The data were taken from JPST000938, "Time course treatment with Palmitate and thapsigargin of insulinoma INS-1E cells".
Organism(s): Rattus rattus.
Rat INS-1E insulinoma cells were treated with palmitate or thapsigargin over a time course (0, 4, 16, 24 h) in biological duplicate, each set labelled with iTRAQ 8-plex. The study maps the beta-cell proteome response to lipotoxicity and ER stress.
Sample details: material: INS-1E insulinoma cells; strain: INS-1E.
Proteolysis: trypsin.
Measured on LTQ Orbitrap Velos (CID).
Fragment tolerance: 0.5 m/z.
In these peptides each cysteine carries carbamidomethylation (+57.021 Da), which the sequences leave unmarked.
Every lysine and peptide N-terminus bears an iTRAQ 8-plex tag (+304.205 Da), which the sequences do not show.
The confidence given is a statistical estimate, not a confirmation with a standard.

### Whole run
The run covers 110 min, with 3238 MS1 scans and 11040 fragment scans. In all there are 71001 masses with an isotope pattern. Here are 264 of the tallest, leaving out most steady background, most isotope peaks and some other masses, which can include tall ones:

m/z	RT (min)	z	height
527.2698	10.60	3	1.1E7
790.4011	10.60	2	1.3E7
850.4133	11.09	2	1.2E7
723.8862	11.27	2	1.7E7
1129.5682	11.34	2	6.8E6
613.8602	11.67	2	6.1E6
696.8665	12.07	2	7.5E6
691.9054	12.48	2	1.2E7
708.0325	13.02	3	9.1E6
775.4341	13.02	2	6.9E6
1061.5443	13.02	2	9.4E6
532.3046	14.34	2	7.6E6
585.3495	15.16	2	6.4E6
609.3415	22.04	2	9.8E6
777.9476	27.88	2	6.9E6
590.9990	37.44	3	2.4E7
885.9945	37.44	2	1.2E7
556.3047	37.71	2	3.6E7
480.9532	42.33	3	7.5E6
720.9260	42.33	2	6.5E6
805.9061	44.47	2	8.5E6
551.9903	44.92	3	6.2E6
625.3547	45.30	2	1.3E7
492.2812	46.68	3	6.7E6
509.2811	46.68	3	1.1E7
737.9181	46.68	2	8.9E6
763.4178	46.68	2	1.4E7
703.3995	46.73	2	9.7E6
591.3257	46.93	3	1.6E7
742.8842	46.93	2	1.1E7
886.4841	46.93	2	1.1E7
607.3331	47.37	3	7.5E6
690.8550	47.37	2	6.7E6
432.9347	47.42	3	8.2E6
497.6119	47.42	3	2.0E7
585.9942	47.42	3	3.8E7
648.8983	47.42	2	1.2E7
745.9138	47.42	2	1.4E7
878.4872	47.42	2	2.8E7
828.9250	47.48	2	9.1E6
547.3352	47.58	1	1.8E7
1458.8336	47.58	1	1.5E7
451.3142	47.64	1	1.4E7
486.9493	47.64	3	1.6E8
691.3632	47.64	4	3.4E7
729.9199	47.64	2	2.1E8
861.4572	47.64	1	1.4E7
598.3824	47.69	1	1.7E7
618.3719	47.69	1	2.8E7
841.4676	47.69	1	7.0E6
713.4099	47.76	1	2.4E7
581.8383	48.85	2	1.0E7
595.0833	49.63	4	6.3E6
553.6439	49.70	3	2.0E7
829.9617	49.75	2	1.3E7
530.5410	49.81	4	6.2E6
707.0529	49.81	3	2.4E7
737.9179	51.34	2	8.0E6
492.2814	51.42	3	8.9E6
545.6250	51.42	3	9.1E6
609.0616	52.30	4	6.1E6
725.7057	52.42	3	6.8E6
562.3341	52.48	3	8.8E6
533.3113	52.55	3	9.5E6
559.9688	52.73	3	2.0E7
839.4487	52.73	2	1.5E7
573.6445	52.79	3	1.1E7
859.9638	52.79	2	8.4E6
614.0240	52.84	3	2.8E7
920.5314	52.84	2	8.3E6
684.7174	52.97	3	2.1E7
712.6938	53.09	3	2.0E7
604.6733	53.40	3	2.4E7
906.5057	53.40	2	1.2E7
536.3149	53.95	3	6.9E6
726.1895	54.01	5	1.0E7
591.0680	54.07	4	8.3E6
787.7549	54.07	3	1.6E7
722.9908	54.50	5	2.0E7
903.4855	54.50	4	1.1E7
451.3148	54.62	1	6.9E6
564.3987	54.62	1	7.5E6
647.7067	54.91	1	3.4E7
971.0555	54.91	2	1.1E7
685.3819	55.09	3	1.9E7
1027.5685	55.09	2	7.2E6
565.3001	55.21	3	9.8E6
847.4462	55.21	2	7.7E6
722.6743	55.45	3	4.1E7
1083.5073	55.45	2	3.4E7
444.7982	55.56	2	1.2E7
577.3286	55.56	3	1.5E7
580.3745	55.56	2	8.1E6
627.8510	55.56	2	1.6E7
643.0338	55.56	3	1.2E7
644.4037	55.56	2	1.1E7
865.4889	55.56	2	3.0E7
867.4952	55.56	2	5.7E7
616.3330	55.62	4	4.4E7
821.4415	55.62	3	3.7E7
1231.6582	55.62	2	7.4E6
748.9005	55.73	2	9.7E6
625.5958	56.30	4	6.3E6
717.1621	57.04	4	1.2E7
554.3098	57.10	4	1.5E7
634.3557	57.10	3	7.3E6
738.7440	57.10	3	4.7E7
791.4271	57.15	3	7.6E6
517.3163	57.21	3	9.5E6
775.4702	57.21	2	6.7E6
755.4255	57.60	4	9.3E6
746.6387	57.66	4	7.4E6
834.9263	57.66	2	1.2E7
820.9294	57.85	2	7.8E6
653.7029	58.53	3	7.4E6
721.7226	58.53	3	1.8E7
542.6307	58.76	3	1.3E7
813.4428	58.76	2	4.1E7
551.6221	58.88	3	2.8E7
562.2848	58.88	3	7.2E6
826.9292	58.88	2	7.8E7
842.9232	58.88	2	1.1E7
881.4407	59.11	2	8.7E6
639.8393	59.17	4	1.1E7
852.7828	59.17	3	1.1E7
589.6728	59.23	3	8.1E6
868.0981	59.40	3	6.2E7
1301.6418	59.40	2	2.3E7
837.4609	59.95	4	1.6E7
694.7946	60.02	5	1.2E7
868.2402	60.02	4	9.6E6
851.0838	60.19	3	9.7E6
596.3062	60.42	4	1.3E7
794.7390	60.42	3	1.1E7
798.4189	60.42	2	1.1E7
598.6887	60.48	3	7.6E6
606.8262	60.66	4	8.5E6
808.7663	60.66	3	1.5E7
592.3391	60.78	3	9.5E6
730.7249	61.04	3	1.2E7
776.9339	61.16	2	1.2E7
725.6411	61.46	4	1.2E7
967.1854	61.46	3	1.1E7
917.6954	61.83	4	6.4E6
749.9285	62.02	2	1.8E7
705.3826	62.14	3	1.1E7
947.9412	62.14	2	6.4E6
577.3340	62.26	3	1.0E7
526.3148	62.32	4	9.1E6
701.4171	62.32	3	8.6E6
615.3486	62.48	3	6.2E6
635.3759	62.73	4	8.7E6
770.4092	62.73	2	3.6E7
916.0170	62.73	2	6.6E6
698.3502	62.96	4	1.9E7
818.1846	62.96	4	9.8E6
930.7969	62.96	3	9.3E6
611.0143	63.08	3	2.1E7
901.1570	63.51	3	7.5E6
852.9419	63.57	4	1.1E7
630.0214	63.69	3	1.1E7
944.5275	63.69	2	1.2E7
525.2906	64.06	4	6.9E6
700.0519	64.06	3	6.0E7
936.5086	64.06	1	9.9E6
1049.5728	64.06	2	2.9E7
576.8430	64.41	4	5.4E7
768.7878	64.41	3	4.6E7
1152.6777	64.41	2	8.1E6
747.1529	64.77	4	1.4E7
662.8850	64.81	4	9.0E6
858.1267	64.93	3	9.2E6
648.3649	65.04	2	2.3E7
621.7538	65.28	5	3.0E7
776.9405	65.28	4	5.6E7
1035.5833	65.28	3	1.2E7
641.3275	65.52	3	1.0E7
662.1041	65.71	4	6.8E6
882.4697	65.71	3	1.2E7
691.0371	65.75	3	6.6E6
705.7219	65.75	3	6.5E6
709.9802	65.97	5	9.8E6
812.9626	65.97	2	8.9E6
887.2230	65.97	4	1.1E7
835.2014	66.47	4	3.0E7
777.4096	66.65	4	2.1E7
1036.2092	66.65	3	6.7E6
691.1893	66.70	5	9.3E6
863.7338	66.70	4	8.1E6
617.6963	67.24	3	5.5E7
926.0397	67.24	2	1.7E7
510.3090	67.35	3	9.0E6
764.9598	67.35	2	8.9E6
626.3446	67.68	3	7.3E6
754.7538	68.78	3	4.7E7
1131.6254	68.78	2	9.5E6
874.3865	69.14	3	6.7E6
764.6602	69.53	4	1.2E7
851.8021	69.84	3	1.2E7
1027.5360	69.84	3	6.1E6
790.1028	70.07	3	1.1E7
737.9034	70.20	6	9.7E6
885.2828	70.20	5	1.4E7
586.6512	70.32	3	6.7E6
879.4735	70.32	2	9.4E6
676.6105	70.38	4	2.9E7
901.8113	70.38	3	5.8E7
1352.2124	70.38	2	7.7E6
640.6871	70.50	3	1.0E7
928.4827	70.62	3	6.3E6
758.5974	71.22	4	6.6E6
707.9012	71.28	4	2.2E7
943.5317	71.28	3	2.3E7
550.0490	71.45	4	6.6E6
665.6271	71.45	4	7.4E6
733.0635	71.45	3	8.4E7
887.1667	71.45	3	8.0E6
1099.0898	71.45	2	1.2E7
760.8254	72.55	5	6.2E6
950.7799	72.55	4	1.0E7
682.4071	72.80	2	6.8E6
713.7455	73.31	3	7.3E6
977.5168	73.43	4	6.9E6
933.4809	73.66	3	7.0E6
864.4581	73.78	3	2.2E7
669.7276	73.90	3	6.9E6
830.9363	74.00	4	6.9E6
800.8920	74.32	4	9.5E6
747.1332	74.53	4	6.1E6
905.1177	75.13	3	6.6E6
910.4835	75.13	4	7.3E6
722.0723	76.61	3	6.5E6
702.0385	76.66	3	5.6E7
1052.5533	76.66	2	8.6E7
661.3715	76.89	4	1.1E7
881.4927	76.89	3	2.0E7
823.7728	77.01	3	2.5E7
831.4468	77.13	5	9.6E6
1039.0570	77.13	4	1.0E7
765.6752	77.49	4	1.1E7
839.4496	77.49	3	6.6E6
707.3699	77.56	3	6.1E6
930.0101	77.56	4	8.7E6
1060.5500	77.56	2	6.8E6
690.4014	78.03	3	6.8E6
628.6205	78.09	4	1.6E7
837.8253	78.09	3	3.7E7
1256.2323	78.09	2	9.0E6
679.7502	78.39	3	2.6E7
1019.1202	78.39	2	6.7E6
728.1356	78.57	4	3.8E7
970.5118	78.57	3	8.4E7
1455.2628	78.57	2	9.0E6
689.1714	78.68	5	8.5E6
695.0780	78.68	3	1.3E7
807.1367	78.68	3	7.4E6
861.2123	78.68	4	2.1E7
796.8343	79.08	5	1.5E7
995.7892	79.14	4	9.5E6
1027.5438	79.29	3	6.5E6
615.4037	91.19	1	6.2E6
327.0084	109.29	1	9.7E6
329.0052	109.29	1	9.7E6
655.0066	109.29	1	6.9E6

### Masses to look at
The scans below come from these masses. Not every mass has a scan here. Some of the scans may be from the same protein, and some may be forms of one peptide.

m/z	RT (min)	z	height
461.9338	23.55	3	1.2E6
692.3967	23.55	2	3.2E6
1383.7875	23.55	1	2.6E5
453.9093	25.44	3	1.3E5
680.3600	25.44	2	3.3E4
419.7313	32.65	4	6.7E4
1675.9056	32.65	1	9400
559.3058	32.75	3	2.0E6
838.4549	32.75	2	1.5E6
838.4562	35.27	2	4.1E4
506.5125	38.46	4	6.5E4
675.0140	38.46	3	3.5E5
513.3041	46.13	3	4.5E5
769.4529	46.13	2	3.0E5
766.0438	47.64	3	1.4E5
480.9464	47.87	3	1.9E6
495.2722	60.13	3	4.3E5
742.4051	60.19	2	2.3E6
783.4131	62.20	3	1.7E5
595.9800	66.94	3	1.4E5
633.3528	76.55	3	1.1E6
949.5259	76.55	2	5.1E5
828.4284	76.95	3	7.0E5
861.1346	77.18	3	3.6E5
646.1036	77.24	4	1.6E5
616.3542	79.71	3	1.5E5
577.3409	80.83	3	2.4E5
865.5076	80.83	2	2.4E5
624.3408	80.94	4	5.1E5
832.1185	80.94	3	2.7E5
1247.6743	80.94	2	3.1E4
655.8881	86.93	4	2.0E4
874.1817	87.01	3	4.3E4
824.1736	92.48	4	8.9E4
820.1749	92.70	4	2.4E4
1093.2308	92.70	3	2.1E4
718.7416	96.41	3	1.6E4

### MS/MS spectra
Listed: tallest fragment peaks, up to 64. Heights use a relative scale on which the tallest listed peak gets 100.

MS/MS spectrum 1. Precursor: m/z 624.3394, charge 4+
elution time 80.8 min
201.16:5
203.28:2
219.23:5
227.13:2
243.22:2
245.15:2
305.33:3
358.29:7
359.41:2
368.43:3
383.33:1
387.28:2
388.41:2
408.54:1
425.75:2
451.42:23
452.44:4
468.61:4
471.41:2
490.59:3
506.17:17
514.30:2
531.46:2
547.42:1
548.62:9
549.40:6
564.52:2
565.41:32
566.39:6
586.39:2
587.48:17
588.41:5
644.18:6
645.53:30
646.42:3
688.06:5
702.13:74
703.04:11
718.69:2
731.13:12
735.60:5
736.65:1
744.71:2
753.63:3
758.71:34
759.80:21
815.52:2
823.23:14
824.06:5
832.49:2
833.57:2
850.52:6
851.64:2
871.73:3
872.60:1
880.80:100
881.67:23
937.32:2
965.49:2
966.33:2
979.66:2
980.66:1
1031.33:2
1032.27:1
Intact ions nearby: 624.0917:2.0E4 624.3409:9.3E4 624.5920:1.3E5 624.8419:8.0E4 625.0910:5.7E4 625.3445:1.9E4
Matches:
  HLM(+15.99)LPDFDLLEDIGNK: 0.99
Identified fragments: y4²⁺ at 368.43, y5²⁺ at 425.75, y1 at 451.42, y1 M+1 at 452.44, y2 at 565.41, y2 M+1 at 566.39, b8²⁺ at 645.53, b9²⁺ at 702.13, y4 at 735.60, y4 M+1 at 736.65, b10²⁺ at 758.71, b4 at 815.52, b11²⁺ at 823.23, y5 at 850.52, y5 M+1 at 851.64, b12²⁺ at 880.80

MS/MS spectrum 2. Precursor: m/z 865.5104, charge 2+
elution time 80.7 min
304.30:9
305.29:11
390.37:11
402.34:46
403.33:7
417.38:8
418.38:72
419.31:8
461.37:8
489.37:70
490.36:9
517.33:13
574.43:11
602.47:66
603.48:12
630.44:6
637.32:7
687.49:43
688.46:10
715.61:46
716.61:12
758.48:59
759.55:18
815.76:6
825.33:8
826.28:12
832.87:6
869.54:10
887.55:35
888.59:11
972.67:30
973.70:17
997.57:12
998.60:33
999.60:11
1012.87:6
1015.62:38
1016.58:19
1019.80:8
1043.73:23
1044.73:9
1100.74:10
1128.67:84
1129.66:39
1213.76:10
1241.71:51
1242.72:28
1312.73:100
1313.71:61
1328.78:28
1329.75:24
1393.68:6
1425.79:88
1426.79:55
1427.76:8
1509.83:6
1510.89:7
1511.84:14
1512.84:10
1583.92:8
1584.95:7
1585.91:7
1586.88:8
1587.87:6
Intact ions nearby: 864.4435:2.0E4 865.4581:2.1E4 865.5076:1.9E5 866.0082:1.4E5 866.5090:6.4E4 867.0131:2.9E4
Matches:
  LALLQEAGLDVQR: 0.99
Identified fragments: a1 at 390.37, y3 at 402.34, y3 M+1 at 403.33, b1 at 418.38, b1 M+1 at 419.31, a2 at 461.37, b2 at 489.37, b2 M+1 at 490.36, y4 at 517.33, a3 at 574.43, b3 at 602.47, b3 M+1 at 603.48, y5 at 630.44, y6 at 687.49, y6 M+1 at 688.46, b4 at 715.61, b4 M+1 at 716.61, y7 at 758.48, y7 M+1 at 759.55, a5 at 815.76, y8-H2O at 869.54, y8 at 887.55, y8 M+1 at 888.59, b6 at 972.67, b6 M+1 at 973.70, y9-H2O at 997.57, y9-NH3 at 998.60, y9-NH3 M+1 at 999.60, y9 at 1015.62, y9 M+1 at 1016.58, b7 at 1043.73, b7 M+1 at 1044.73, b8 at 1100.74, y10 at 1128.67, y10 M+1 at 1129.66, b9 at 1213.76, y11 at 1241.71, y11 M+1 at 1242.72, y12 at 1312.73, y12 M+1 at 1313.71, b10 at 1328.78, b10 M+1 at 1329.75

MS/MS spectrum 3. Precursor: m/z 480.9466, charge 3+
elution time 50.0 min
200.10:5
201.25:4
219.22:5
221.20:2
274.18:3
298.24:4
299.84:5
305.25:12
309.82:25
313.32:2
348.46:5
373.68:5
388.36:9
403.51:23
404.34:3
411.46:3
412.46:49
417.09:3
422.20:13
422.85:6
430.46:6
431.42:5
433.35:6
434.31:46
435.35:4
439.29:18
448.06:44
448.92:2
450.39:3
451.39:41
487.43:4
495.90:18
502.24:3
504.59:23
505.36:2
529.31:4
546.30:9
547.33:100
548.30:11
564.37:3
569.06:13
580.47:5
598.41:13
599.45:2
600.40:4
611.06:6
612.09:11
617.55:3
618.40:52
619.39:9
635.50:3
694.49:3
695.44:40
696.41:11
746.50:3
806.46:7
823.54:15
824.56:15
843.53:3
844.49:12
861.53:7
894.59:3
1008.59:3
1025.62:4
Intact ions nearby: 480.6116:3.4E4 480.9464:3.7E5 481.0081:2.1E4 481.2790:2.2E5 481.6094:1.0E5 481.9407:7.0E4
Matches:
  IEAENEK: 0.75
  LEAENEK: 0.10
Leucine and isoleucine cannot be told apart here.
Identified fragments, assuming the first: b3²⁺ at 309.82, y4-H2O²⁺ at 403.51, y4²⁺ at 412.46, b5-H2O²⁺ at 422.20, y1-H2O at 433.35, y1-NH3 at 434.31, y1-NH3 M+1 at 435.35, y5²⁺ at 448.06, y1 at 451.39, b6²⁺ at 495.90, b2-H2O at 529.31, b2 at 547.33, b2 M+1 at 548.30, y2 at 580.47, b3-H2O at 600.40, b3 at 618.40, b3 M+1 at 619.39, y3 at 694.49, y4 at 823.54, b5-H2O at 843.53, b5-NH3 at 844.49, b5 at 861.53, y5 at 894.59

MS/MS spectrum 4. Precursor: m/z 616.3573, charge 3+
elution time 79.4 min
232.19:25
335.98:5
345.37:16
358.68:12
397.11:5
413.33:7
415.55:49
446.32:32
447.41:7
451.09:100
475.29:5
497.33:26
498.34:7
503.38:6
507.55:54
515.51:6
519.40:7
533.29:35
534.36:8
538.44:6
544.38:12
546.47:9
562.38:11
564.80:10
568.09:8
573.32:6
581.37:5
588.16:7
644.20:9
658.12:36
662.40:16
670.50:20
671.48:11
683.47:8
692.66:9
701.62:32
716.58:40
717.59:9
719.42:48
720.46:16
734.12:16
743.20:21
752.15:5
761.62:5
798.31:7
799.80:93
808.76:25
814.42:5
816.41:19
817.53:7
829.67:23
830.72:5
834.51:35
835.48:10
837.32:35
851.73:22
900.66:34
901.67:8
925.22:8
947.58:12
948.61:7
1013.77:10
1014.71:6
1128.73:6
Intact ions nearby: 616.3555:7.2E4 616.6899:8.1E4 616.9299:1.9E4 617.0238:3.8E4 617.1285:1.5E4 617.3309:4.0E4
Matches:
  AVAAVLALDGESTLGR: 0.99
Identified fragments: y2 at 232.19, y3 at 345.37, b6²⁺ at 415.55, y4 at 446.32, b7²⁺ at 451.09, b2 at 475.29, b8²⁺ at 507.55, y5 at 533.29, y5 M+1 at 534.36, b3 at 546.47, b9²⁺ at 564.80, b11²⁺ at 658.12, y6 at 662.40, b12-H2O²⁺ at 692.66, b12²⁺ at 701.62, b5 at 716.58, b5 M+1 at 717.59, y7 at 719.42, y7 M+1 at 720.46, b13-H2O²⁺ at 743.20, b13²⁺ at 752.15, b14-H2O²⁺ at 799.80, b14²⁺ at 808.76, y8-H2O at 816.41, y8-H2O M+1 at 817.53, b6 at 829.67, b6 M+1 at 830.72, y8 at 834.51, y8 M+1 at 835.48, b15²⁺ at 837.32, b7 at 900.66, b7 M+1 at 901.67, y9 at 947.58, y9 M+1 at 948.61, b8 at 1013.77, b8 M+1 at 1014.71, b9 at 1128.73

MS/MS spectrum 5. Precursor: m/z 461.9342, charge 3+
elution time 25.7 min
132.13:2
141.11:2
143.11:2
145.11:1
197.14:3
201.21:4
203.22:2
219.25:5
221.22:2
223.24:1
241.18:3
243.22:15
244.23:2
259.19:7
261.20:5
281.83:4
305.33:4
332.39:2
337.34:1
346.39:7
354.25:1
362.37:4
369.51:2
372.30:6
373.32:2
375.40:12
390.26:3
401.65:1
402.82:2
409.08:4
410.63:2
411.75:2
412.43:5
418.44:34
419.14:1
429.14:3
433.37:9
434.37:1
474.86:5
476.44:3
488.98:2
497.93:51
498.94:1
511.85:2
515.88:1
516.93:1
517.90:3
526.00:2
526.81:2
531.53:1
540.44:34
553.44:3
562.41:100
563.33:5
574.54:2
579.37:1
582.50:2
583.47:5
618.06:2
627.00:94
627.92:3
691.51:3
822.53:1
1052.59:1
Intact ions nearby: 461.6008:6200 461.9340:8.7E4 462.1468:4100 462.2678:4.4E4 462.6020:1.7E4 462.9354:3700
Matches:
  GAEKEEL: 0.99
Identified fragments: y2-H2O at 243.22, y2 at 261.20, b1 at 362.37, y3-H2O at 372.30, y3-H2O M+1 at 373.32, y3 at 390.26, y4-H2O²⁺ at 402.82, y4²⁺ at 411.75, b2 at 433.37, b2 M+1 at 434.37, y5²⁺ at 476.44, b4²⁺ at 497.93, b5-H2O²⁺ at 553.44, b3 or b5²⁺ at 562.41, b6-H2O²⁺ at 618.06, b6²⁺ at 627.00, y4 at 822.53

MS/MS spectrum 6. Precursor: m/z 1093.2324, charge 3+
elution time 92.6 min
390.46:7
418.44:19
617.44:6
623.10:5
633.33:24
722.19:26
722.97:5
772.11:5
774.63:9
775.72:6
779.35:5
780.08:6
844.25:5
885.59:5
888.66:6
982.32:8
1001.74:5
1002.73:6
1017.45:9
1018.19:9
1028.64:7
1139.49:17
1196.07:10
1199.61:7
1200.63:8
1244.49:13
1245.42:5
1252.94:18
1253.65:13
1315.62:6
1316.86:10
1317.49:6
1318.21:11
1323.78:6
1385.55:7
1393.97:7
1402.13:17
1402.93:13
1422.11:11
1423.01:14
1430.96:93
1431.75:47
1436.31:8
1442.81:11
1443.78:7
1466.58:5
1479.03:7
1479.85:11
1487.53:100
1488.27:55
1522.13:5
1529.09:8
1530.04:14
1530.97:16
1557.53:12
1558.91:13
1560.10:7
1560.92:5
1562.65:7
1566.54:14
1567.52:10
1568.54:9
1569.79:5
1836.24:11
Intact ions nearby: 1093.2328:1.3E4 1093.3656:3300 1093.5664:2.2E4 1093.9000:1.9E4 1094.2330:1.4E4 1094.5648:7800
Matches:
  IGGLENLNEAFEEDIIQSVLRPSNCR: 0.90
Identified fragments: a1 at 390.46, b1 at 418.44, a4 at 617.44, y5 at 633.33, y12²⁺ or y18³⁺ at 722.19, b5 at 774.63, y13²⁺ at 779.35, y14²⁺ at 844.25, y7-NH3 at 885.59, b6 at 888.66, y16²⁺ at 982.32, y17²⁺ at 1017.45, b18²⁺ or y19²⁺ at 1139.49, y20²⁺ at 1196.07, y10-NH3 at 1199.61, y21²⁺ at 1252.94, b10 at 1315.62, y22²⁺ at 1317.49, y24²⁺ at 1402.13, y25²⁺ at 1430.96, y12 at 1442.81, y12 M+1 at 1443.78

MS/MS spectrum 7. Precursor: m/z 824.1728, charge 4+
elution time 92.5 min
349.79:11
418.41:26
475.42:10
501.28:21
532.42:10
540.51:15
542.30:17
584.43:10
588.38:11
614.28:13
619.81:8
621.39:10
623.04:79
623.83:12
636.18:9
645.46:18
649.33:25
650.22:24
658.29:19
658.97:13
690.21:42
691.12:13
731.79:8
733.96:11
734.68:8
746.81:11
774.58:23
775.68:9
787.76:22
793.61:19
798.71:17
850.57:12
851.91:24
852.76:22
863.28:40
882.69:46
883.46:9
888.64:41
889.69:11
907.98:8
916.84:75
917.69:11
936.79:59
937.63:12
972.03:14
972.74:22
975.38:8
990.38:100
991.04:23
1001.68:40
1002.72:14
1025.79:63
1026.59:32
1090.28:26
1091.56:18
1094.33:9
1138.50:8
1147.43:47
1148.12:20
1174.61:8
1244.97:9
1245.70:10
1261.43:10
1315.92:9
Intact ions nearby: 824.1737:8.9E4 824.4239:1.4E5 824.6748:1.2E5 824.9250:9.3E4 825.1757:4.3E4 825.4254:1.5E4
Against scan 6, this peptide measures about 15.99 Da heavier. The peaks in common include scan 6's b1, b5 and b6. Shifted by that mass, divided by the ion's charge: scan 6's y5 to 649.33, y13²⁺ to 787.76, y16²⁺ to 990.38, y17²⁺ to 1025.79.
Matches:
  IGGLENLNEAFEEDIIQSVLRP(+15.99)SNCR: 0.70
Identified fragments: b1 at 418.41, b2 at 475.42, b3 at 532.42, b9²⁺ at 623.04, b4 at 645.46, y5 at 649.33, b5 at 774.58, b5 M+1 at 775.68, y13²⁺ at 787.76, y14²⁺ or b13-H2O²⁺ at 851.91, b6 at 888.64, b6 M+1 at 889.69, y15²⁺ at 916.84, b15²⁺ at 975.38, y16²⁺ at 990.38, b7 at 1001.68, b7 M+1 at 1002.72, y17²⁺ at 1025.79, y18²⁺ at 1090.28, y19²⁺ at 1147.43

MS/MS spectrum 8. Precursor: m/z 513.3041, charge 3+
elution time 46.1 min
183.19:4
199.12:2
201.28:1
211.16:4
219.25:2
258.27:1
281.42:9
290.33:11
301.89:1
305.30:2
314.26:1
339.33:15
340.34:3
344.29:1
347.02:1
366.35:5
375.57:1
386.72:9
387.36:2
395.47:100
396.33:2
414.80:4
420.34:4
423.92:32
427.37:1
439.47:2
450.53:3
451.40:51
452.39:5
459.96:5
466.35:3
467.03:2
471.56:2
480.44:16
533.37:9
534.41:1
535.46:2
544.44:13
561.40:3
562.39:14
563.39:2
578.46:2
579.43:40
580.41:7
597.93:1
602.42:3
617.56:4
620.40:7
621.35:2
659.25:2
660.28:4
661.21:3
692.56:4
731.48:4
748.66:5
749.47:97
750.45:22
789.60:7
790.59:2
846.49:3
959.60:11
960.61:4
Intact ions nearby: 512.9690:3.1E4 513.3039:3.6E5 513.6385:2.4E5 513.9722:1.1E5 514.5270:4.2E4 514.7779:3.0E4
Matches:
  DLSEPLQK: 0.99
Identified fragments: y2²⁺ at 290.33, b4-H2O²⁺ at 366.35, y4²⁺ at 395.47, b5-H2O²⁺ at 414.80, b1 at 420.34, b5²⁺ at 423.92, y1 at 451.40, y1 M+1 at 452.39, y5²⁺ at 459.96, b6²⁺ at 480.44, b2 at 533.37, b2 M+1 at 534.41, b7-H2O²⁺ at 535.46, b7²⁺ at 544.44, y2-H2O at 561.40, y2-NH3 at 562.39, y2-NH3 M+1 at 563.39, y2 at 579.43, y2 M+1 at 580.41, b3-H2O at 602.42, b3 at 620.40, b3 M+1 at 621.35, y3 at 692.56, b4-H2O at 731.48, b4 at 749.47, b4 M+1 at 750.45, y4 at 789.60, y4 M+1 at 790.59, b5 at 846.49, b6 at 959.60, b6 M+1 at 960.61

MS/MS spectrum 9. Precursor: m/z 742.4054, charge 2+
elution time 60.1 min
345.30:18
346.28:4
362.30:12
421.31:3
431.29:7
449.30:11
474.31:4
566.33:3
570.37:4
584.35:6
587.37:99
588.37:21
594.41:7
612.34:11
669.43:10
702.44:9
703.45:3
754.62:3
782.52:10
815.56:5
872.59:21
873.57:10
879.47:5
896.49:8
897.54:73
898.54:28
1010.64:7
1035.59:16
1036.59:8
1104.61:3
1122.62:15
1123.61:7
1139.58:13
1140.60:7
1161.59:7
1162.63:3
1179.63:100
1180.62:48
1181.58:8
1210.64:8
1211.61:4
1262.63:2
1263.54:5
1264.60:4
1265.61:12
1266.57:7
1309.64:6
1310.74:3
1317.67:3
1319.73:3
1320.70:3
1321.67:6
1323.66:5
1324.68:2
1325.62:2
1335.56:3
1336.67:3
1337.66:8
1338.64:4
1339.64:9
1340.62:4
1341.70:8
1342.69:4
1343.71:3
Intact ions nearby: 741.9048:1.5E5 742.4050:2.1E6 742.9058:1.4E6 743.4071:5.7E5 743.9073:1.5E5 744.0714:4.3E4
Matches:
  GSYGLDLEAVR: 0.99
Identified fragments: y3 at 345.30, b1 at 362.30, a2 at 421.31, b2-H2O at 431.29, b2 at 449.30, y4 at 474.31, y5-NH3 at 570.37, a3 at 584.35, y5 at 587.37, y5 M+1 at 588.37, b3-H2O at 594.41, b3 at 612.34, b4 at 669.43, y6 at 702.44, y6 M+1 at 703.45, b5 at 782.52, y7 at 815.56, y8 at 872.59, y8 M+1 at 873.57, b6-H2O at 879.47, b6 at 897.54, b6 M+1 at 898.54, b7 at 1010.64, y9 at 1035.59, y9 M+1 at 1036.59, y10-H2O at 1104.61, y10 at 1122.62, y10 M+1 at 1123.61, b8 at 1139.58, b8 M+1 at 1140.60, b9 at 1210.64, b9 M+1 at 1211.61, b10 at 1309.64, b10 M+1 at 1310.74

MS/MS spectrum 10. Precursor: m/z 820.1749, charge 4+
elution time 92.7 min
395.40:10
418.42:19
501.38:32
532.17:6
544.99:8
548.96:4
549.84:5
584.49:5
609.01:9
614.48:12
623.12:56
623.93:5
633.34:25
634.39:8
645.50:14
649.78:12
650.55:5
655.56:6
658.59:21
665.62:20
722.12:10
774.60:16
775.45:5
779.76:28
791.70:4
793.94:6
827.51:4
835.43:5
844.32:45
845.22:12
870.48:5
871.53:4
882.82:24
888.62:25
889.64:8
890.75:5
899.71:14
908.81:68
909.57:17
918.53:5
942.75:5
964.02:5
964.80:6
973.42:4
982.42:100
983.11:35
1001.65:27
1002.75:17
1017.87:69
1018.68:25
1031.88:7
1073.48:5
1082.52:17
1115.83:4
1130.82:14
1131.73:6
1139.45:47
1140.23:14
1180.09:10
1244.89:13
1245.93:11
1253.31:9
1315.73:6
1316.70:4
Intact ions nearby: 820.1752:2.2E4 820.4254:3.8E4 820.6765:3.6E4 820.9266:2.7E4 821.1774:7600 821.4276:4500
Same neutral mass as scan 6, in a different charge state and at about the same time. The peaks in common include scan 6's b5, b6, b10, y5, y13²⁺, y14²⁺, y16²⁺ and y17²⁺.
Matches:
  IGGLENLNEAFEEDIIQSVLRPSNCR: 0.99
Identified fragments: y6²⁺ at 395.40, b1 at 418.42, y8²⁺ or b7²⁺ at 501.38, y9²⁺ at 544.99, y10²⁺ at 609.01, b9²⁺ at 623.12, y5 at 633.34, y5 M+1 at 634.39, b4 at 645.50, b10²⁺ at 658.59, y11²⁺ at 665.62, y12²⁺ or y18³⁺ at 722.12, b5 at 774.60, b5 M+1 at 775.45, y13²⁺ at 779.76, y14²⁺ at 844.32, b6 at 888.62, b6 M+1 at 889.64, y15-H2O²⁺ at 899.71, y15²⁺ at 908.81, b14²⁺ at 918.53, y16²⁺ at 982.42, y8 or b7 at 1001.65, y17²⁺ at 1017.87, y18²⁺ at 1082.52, b8 at 1115.83, b18²⁺ or y19²⁺ at 1139.45, b9 at 1244.89, b9 M+1 at 1245.93, b10 at 1315.73, b10 M+1 at 1316.70

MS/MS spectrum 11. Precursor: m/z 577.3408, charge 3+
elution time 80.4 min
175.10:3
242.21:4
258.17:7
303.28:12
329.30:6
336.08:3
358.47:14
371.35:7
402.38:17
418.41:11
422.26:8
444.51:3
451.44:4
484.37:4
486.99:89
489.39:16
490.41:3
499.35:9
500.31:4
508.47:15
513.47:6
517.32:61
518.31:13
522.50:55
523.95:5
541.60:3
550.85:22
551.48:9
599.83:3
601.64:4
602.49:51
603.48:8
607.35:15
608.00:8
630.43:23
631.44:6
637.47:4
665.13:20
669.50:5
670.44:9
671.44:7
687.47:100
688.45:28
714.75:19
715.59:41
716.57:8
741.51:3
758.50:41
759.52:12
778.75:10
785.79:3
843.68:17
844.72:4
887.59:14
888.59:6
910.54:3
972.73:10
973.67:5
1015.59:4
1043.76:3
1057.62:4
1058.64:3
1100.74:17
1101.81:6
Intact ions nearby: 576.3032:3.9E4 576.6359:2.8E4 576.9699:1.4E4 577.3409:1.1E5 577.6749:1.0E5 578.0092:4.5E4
Same neutral mass as scan 2, in a different charge state and at about the same time. The peaks in common include scan 2's b8, y3, y4, y5, y6, y7, y8 and y9.
Matches:
  LALLQEAGLDVQR: 0.99
Identified fragments: y1 at 175.10, y2 at 303.28, b4²⁺ at 358.47, y3 at 402.38, b1 at 418.41, y8²⁺ at 444.51, b6²⁺ at 486.99, b2 at 489.39, b2 M+1 at 490.41, y4-H2O or y9-H2O²⁺ at 499.35, y9²⁺ at 508.47, b7-H2O²⁺ at 513.47, y4 at 517.32, y4 M+1 at 518.31, b7²⁺ at 522.50, b8²⁺ at 550.85, b3 at 602.49, b3 M+1 at 603.48, b9²⁺ at 607.35, y5 at 630.43, y5 M+1 at 631.44, b10²⁺ at 665.13, y6-H2O at 669.50, y6-NH3 at 670.44, y6 at 687.47, y6 M+1 at 688.45, b11²⁺ at 714.75, b4 at 715.59, b4 M+1 at 716.57, y7-NH3 at 741.51, y7 at 758.50, y7 M+1 at 759.52, b12²⁺ at 778.75, b5 at 843.68, b5 M+1 at 844.72, y8 at 887.59, y8 M+1 at 888.59, b6 at 972.73, b6 M+1 at 973.67, y9 at 1015.59, b7 at 1043.76, b8 at 1100.74, b8 M+1 at 1101.81

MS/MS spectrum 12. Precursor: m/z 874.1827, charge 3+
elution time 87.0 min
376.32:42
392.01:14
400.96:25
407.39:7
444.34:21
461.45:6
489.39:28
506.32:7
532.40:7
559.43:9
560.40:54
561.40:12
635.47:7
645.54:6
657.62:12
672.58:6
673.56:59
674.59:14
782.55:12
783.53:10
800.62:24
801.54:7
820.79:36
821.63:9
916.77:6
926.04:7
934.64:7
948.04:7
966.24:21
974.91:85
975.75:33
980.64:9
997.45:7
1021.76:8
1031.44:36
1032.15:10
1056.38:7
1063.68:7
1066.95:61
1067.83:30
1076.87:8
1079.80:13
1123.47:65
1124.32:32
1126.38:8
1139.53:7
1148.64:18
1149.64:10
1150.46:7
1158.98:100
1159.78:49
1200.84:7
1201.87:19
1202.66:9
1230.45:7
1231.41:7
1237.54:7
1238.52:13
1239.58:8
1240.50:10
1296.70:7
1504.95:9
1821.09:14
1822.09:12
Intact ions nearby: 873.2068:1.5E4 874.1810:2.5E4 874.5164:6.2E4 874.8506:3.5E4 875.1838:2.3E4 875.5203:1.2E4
Matches:
  ALALPPIVVEGIEVDQLDLRR: 0.99
Identified fragments: b1 at 376.32, y6²⁺ at 400.96, y3 at 444.34, a2 at 461.45, b2 at 489.39, a3 at 532.40, y4 at 559.43, b3 at 560.40, b3 M+1 at 561.40, y11²⁺ at 657.62, y5 at 672.58, b4 at 673.56, b4 M+1 at 674.59, y6-H2O at 782.55, y6 at 800.62, y6 M+1 at 801.54, y14²⁺ at 820.79, y16²⁺ at 926.04, b16-H2O²⁺ or y17-NH3²⁺ at 966.24, y17²⁺ or b16²⁺ at 974.91, b7 at 980.64, y18²⁺ at 1031.44, y19²⁺ at 1066.95, b8 at 1079.80, y20²⁺ at 1123.47, y11-NH3 at 1296.70, b15 at 1821.09, b15 M+1 at 1822.09

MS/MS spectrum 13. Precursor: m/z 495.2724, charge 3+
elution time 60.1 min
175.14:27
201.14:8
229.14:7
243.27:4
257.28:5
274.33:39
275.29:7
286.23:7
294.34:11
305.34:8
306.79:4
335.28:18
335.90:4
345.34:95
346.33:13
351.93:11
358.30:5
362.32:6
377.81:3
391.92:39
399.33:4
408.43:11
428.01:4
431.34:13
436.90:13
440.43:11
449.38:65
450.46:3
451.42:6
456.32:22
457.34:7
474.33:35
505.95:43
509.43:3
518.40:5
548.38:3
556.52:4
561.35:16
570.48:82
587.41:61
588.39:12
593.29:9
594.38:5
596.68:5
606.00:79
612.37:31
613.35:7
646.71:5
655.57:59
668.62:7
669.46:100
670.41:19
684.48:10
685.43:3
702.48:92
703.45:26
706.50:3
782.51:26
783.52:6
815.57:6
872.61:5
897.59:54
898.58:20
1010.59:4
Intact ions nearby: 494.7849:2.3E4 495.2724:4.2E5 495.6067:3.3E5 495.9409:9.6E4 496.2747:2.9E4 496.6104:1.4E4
Same neutral mass as scan 9, in a different charge state and at about the same time. The peaks in common include scan 9's b6, b7, y3, y4, y5, y6, y7 and y8.
Matches:
  GSYGLDLEAVR: 0.99
Identified fragments: y1 at 175.14, y2-NH3 at 257.28, y2 at 274.33, y5²⁺ at 294.34, b4²⁺ at 335.28, y3 at 345.34, y6²⁺ at 351.93, b1 at 362.32, b5²⁺ at 391.92, y7-H2O²⁺ at 399.33, y7²⁺ at 408.43, b2-H2O at 431.34, y8²⁺ at 436.90, b6-H2O²⁺ at 440.43, b2 or b6²⁺ at 449.38, y4-H2O at 456.32, y4 at 474.33, b7²⁺ at 505.95, y9²⁺ at 518.40, b8-H2O²⁺ at 561.35, b8²⁺ at 570.48, y5 at 587.41, y5 M+1 at 588.39, b9²⁺ at 606.00, b3 at 612.37, b3 M+1 at 613.35, b10²⁺ at 655.57, b4 at 669.46, b4 M+1 at 670.41, y6-H2O at 684.48, y6 at 702.48, y6 M+1 at 703.45, b5 at 782.51, b5 M+1 at 783.52, y7 at 815.57, y8 at 872.61, b6 at 897.59, b6 M+1 at 898.58, b7 at 1010.59

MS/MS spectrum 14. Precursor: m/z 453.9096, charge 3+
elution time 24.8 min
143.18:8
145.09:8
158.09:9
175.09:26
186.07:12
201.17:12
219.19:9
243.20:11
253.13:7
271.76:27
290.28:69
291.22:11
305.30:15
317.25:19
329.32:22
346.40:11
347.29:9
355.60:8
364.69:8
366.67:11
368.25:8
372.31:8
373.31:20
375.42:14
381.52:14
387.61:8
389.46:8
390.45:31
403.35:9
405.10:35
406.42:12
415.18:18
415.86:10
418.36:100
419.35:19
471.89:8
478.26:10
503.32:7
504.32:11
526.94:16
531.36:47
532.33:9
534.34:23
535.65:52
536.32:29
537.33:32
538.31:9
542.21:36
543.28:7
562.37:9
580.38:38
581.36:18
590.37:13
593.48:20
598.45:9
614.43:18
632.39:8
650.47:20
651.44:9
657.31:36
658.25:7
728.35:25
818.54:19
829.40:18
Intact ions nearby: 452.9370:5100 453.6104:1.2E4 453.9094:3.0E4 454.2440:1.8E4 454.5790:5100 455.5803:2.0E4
Matches:
  LLTADHDDR: 0.99
Identified fragments: y1-NH3 at 158.09, y1 at 175.09, y4²⁺ at 271.76, y2 at 290.28, y5²⁺ at 329.32, y6²⁺ at 364.69, a1 at 390.45, y3 at 405.10, y7²⁺ at 415.18, b1 at 418.36, b1 M+1 at 419.35, y8²⁺ at 471.89, b6²⁺ at 478.26, a2 at 503.32, b7-H2O²⁺ at 526.94, b2 at 531.36, b2 M+1 at 532.33, b7²⁺ at 535.65, y4 at 542.21, y4 M+1 at 543.28, b8²⁺ at 593.48, b3-H2O at 614.43, b3 at 632.39, y5 at 657.31, y5 M+1 at 658.25, y6 at 728.35, b5 at 818.54, y7 at 829.40

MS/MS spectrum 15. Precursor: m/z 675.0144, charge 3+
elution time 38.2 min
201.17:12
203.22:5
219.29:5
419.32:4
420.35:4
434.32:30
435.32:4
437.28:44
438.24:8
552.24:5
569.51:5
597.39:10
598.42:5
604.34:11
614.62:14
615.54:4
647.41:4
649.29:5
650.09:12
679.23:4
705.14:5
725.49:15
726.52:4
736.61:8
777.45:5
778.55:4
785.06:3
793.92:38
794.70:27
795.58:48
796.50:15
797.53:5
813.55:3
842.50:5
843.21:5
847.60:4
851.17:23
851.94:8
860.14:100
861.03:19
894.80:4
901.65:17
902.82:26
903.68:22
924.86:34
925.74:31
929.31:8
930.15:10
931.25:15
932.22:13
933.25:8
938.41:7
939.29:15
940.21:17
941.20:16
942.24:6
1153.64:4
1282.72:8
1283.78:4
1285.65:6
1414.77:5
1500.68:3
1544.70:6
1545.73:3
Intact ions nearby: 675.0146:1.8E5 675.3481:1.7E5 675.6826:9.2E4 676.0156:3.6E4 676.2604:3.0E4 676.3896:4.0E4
Matches:
  EYQAKENDFDR: 0.99
Identified fragments: y3²⁺ at 219.29, y3-H2O at 419.32, b1 at 434.32, b1 M+1 at 435.32, y3 at 437.28, y3 M+1 at 438.24, y4 at 552.24, a2 at 569.51, b2 at 597.39, b2 M+1 at 598.42, y7²⁺ at 614.62, y5-NH3 at 649.29, y8²⁺ at 650.09, b3 at 725.49, b3 M+1 at 726.52, b7²⁺ at 736.61, y6-H2O at 777.45, b8-H2O²⁺ at 785.06, b8²⁺ at 793.92, y10²⁺ at 795.58, b10²⁺ at 924.86

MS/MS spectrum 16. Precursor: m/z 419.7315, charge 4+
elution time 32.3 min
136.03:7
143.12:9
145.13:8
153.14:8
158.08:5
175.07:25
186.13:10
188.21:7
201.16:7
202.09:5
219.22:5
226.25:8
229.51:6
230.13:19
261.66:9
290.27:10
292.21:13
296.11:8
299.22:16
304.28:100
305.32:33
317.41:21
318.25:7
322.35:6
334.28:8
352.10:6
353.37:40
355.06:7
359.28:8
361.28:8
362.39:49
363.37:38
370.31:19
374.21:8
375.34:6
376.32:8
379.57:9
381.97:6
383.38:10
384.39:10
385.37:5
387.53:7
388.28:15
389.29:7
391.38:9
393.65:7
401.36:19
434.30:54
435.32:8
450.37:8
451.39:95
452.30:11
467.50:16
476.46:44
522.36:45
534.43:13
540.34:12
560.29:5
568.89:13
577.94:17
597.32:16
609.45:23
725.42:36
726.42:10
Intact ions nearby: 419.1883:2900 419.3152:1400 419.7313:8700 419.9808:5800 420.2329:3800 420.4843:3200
Matches:
  EYQLNDSAK: 0.99
Identified fragments: Y immonium at 136.03, y1²⁺ at 226.25, b1 at 434.30, b1 M+1 at 435.32, y1 at 451.39, y1 M+1 at 452.30, y6²⁺ at 476.46, y2 at 522.36, b6²⁺ at 534.43, y7²⁺ at 540.34, b7-H2O²⁺ at 568.89, b7²⁺ at 577.94, b2 at 597.32, y3 at 609.45, b3 at 725.42, b3 M+1 at 726.42

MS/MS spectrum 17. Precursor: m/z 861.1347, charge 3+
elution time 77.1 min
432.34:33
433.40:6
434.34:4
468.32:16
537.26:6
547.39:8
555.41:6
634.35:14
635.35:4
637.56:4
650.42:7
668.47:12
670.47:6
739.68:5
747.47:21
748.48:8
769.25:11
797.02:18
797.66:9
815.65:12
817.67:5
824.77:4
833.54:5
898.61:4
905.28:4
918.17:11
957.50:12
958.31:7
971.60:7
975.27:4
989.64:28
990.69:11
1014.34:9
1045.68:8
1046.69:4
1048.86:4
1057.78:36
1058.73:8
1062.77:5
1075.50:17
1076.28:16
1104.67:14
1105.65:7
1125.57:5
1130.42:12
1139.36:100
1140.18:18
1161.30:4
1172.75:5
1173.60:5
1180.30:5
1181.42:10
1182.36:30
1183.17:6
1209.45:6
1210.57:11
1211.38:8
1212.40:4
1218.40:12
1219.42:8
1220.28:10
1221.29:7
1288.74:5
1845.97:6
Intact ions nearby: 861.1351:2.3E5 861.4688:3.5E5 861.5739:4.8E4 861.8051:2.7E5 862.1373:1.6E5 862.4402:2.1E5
Matches:
  YSIFTEKDEILSDVASR: 0.99
Identified fragments: y4 at 432.34, y4 M+1 at 433.40, b1 at 468.32, y5 at 547.39, b2 at 555.41, y6 at 634.35, y6 M+1 at 635.35, b3-H2O at 650.42, b3 at 668.47, b7²⁺ at 739.68, y7 at 747.47, y7 M+1 at 748.48, y11²⁺ at 769.25, b8²⁺ at 797.02, b4 at 815.65, y12²⁺ at 833.54, b5-H2O at 898.61, b10²⁺ at 918.17, y14²⁺ at 957.50, y9-H2O at 971.60, y9 at 989.64, y9 M+1 at 990.69, y15²⁺ at 1014.34, b6 at 1045.68, b6 M+1 at 1046.69, y16²⁺ at 1057.78, b13²⁺ at 1075.50, y10 at 1104.67, y10 M+1 at 1105.65

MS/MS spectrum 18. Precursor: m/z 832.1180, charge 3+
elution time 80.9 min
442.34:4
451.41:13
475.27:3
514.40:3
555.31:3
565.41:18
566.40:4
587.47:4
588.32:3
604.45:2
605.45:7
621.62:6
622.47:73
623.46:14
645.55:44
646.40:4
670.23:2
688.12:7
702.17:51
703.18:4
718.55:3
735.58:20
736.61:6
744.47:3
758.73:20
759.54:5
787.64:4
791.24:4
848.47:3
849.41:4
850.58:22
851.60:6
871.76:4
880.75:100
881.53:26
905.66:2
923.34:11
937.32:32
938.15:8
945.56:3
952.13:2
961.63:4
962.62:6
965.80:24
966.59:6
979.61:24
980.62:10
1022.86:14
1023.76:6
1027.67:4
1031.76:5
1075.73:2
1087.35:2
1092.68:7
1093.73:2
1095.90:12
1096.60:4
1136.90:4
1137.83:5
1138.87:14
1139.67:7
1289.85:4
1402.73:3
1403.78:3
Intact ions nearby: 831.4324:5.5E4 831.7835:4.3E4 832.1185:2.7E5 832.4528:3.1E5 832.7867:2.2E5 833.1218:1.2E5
Same neutral mass as scan 1, in a different charge state and at about the same time. The peaks in common include that scan's b8²⁺, b9²⁺, b10²⁺, b12²⁺, y1, y2, y4 and y5.
Matches:
  HLM(+15.99)LPDFDLLEDIGNK: 0.98
Identified fragments: b1 at 442.34, y1 at 451.41, b6²⁺ at 514.40, y2 at 565.41, y2 M+1 at 566.40, y3-H2O at 604.45, y3-NH3 at 605.45, y3 at 622.47, y3 M+1 at 623.46, b8²⁺ at 645.55, b9²⁺ at 702.17, y4-NH3 at 718.55, y4 at 735.58, y4 M+1 at 736.61, b10²⁺ at 758.73, y5 at 850.58, y5 M+1 at 851.60, b12²⁺ at 880.75, b13²⁺ at 937.32, y6-NH3 at 962.62, b14²⁺ at 965.80, y6 at 979.61, y6 M+1 at 980.62, b15²⁺ at 1022.86, b6 at 1027.67, y7 at 1092.68, y7 M+1 at 1093.73, b8 at 1289.85, b9 at 1402.73, b9 M+1 at 1403.78

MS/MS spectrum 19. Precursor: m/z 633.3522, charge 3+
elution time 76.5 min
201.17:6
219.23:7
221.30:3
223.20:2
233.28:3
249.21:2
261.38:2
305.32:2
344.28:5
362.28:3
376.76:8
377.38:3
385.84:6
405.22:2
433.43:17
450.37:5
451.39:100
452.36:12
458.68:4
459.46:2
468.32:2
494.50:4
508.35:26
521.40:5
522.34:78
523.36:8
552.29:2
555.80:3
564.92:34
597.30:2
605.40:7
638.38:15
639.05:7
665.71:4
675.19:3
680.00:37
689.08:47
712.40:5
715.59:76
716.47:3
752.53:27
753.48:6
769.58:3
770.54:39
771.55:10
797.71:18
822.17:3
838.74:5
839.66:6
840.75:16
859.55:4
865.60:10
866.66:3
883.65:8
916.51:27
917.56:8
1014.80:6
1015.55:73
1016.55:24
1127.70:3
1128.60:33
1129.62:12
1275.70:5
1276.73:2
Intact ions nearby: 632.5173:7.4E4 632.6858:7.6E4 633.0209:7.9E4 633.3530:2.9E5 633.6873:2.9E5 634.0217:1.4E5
Matches:
  YEDFGVLFTAK: 0.99
Identified fragments: y4²⁺ at 385.84, y5-H2O²⁺ or y1-H2O at 433.43, y1 at 451.39, y1 M+1 at 452.36, b1 at 468.32, b6²⁺ at 508.35, y2 at 522.34, y2 M+1 at 523.36, b7²⁺ at 564.92, b2 at 597.30, y3-H2O at 605.40, b8²⁺ at 638.38, b9-H2O²⁺ at 680.00, b9²⁺ at 689.08, b3 at 712.40, b10-H2O²⁺ at 715.59, y4-H2O at 752.53, y4 at 770.54, y4 M+1 at 771.55, b4 at 859.55, y5-H2O at 865.60, y5-H2O M+1 at 866.66, y5 at 883.65, b5 at 916.51, b5 M+1 at 917.56, b6 at 1015.55, b6 M+1 at 1016.55, b7 at 1128.60, b7 M+1 at 1129.62, b8 at 1275.70, b8 M+1 at 1276.73

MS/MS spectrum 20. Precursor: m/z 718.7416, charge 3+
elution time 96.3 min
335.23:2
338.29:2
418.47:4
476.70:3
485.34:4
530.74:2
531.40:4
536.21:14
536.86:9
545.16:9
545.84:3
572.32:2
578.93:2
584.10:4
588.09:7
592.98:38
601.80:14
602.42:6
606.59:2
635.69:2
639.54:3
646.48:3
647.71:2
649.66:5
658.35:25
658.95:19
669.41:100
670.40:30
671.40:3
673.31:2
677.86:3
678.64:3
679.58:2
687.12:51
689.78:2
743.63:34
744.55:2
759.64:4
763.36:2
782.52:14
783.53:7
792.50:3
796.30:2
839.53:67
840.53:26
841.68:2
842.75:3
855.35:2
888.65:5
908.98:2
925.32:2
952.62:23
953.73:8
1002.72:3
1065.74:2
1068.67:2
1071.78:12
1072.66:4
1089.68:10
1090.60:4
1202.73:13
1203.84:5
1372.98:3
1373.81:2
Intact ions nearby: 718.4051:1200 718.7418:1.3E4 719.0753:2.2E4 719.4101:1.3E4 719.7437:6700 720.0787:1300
Matches:
  LLDLENSLLGLPSFYR: 0.99
Identified fragments: y5²⁺ at 335.23, y2 at 338.29, b1 at 418.47, y3 at 485.34, b2 at 531.40, y4 at 572.32, b8-H2O²⁺ at 592.98, b8²⁺ at 601.80, b3 at 646.48, b9-H2O²⁺ at 649.66, b9²⁺ at 658.35, y5 at 669.41, y5 M+1 at 670.40, b10²⁺ at 687.12, b11²⁺ at 743.63, b4 at 759.64, y6 at 782.52, y6 M+1 at 783.53, y7 at 839.53, y7 M+1 at 840.53, b5 at 888.65, y8 at 952.62, y8 M+1 at 953.73, b6 at 1002.72, y9 at 1065.74, b7-H2O at 1071.78, b7 at 1089.68, b7 M+1 at 1090.60, b8 at 1202.73, b8 M+1 at 1203.84, b10 at 1372.98, b10 M+1 at 1373.81

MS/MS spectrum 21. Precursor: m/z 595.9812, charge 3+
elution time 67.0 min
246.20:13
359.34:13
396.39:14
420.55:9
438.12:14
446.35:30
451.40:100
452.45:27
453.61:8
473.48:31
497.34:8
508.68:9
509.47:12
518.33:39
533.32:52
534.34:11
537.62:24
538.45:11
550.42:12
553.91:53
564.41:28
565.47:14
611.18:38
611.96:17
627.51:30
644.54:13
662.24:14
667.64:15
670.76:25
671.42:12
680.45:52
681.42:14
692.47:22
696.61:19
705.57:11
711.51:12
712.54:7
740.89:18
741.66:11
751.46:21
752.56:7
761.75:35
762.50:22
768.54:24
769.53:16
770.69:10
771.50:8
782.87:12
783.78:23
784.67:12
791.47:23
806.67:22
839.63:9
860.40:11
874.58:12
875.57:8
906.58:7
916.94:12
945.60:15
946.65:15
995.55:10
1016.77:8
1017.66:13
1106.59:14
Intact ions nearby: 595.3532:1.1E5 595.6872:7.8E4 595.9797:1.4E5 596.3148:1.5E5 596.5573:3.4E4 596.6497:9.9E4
Matches:
  SSVNVDEAFSSLAR: 0.99
Identified fragments: y2 at 246.20, y3 at 359.34, y4 at 446.35, a2 at 451.40, b7-H2O²⁺ at 509.47, b7²⁺ at 518.33, y5 at 533.32, y5 M+1 at 534.34, a3 at 550.42, b8²⁺ at 553.91, b9²⁺ at 627.51, y6 at 680.45, y6 M+1 at 681.42, b4 at 692.47, b11-H2O²⁺ at 705.57, y7 at 751.46, y7 M+1 at 752.56, b5 at 791.47, b13²⁺ at 806.67, b6 at 906.58, y9 at 995.55, b8 at 1106.59

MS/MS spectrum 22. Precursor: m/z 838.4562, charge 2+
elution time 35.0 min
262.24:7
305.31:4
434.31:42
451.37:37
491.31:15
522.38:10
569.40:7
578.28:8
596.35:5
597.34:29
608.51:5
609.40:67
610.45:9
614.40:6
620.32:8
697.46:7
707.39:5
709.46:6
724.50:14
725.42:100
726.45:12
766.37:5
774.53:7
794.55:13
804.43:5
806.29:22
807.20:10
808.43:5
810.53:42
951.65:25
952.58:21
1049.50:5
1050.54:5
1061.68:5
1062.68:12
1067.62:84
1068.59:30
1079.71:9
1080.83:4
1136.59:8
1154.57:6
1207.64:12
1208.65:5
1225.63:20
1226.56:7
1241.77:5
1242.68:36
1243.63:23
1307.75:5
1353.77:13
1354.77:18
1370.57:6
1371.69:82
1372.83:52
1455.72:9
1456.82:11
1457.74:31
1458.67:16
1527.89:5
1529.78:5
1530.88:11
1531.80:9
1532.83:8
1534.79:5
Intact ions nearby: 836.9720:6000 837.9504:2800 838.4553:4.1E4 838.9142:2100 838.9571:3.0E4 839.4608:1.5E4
The same neutral mass as scan 16, in a different charge state, but 3 min later. Recurring here: that scan's b1, b2, b3, y1, y2 and y3.
Matches:
  EYQLNDSAK: 0.99
Identified fragments: b1 at 434.31, y1 at 451.37, y2 at 522.38, a2 at 569.40, b2 at 597.34, y3 at 609.40, y3 M+1 at 610.45, a3 at 697.46, y4 at 724.50, b3 at 725.42, b3 M+1 at 726.45, a4 at 810.53, y6 at 951.65, b5 at 952.58, b6-H2O at 1049.50, y7-H2O at 1061.68, y7-NH3 at 1062.68, b6 at 1067.62, b6 M+1 at 1068.59, y7 at 1079.71, y7 M+1 at 1080.83, b7-H2O at 1136.59, b7 at 1154.57, b8-H2O at 1207.64, b8 at 1225.63, b8 M+1 at 1226.56, y8 at 1242.68, y8 M+1 at 1243.63

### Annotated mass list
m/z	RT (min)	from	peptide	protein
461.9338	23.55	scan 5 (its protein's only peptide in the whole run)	GAEKEEL	Erp29 (rests on one peptide)
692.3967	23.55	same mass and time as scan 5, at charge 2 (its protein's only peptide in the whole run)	GAEKEEL	Erp29 (rests on one peptide)
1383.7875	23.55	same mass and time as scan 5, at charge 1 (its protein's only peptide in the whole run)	GAEKEEL	Erp29 (rests on one peptide)
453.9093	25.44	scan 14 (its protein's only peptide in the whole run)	LLTADHDDR	Prep (rests on one peptide)
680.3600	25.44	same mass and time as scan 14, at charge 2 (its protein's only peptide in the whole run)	LLTADHDDR	Prep (rests on one peptide)
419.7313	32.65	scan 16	EYQLNDSAK	Gnao1
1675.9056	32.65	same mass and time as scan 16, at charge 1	EYQLNDSAK	Gnao1
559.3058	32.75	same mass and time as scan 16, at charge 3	EYQLNDSAK	Gnao1
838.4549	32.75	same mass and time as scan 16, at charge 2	EYQLNDSAK	Gnao1
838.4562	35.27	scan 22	EYQLNDSAK	Gnao1
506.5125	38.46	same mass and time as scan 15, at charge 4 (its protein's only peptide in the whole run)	EYQAKENDFDR	Coatomer subunit epsilon (A6KA60) (rests on one peptide)
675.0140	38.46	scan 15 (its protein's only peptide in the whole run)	EYQAKENDFDR	Coatomer subunit epsilon (A6KA60) (rests on one peptide)
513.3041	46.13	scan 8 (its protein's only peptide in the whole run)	DLSEPLQK	Bcl2l13 (rests on one peptide)
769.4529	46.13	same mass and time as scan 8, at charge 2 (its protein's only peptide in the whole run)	DLSEPLQK	Bcl2l13 (rests on one peptide)
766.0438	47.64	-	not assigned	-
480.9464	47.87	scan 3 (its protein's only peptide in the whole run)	IEAENEK (I or L uncertain)	Fmr1 (rests on one peptide)
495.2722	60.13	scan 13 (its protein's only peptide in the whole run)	GSYGLDLEAVR	Inppl1 (rests on one peptide)
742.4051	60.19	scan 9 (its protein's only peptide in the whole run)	GSYGLDLEAVR	Inppl1 (rests on one peptide)
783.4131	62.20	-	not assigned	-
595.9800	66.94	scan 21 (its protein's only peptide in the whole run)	SSVNVDEAFSSLAR	Rab13 (rests on one peptide)
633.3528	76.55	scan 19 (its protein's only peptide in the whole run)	YEDFGVLFTAK	Fuca2 (rests on one peptide)
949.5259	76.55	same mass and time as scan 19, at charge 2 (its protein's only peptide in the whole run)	YEDFGVLFTAK	Fuca2 (rests on one peptide)
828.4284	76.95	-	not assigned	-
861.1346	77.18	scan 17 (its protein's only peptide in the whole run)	YSIFTEKDEILSDVASR	Atg4b (rests on one peptide)
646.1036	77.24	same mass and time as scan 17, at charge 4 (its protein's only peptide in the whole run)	YSIFTEKDEILSDVASR	Atg4b (rests on one peptide)
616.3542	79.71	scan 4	AVAAVLALDGESTLGR	Xrcc5
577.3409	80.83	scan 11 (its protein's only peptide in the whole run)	LALLQEAGLDVQR	FCH and double SH3 domains 1 (Predicted), isoform CRA_c (A6J3E3) (rests on one peptide)
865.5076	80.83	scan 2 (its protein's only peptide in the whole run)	LALLQEAGLDVQR	FCH and double SH3 domains 1 (Predicted), isoform CRA_c (A6J3E3) (rests on one peptide)
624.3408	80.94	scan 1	HLM(+15.99)LPDFDLLEDIGNK	Xrcc5
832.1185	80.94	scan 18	HLM(+15.99)LPDFDLLEDIGNK	Xrcc5
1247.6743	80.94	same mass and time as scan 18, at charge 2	HLM(+15.99)LPDFDLLEDIGNK	Xrcc5
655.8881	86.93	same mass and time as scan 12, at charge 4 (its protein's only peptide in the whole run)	ALALPPIVVEGIEVDQLDLRR	Gtf3c3 (rests on one peptide)
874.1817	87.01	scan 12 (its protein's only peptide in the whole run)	ALALPPIVVEGIEVDQLDLRR	Gtf3c3 (rests on one peptide)
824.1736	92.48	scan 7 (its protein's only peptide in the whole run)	IGGLENLNEAFEEDIIQSVLRP(+15.99)SNCR (uncertain)	Wapl, if the peptide is right (rests on one peptide)
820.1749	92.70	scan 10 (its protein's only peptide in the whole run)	IGGLENLNEAFEEDIIQSVLRPSNCR	Wapl (rests on one peptide)
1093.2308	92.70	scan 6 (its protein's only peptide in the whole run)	IGGLENLNEAFEEDIIQSVLRPSNCR	Wapl (rests on one peptide)
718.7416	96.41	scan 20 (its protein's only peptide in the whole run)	LLDLENSLLGLPSFYR	Pxk (rests on one peptide)

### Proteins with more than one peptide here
- Scans 1, 4 and 18: 2 peptides of X-ray repair cross complementing 5 (Xrcc5, A0ABK0LB79, Rattus norvegicus). These scans cover residues 24-39 and 226-241 of its 876 residues.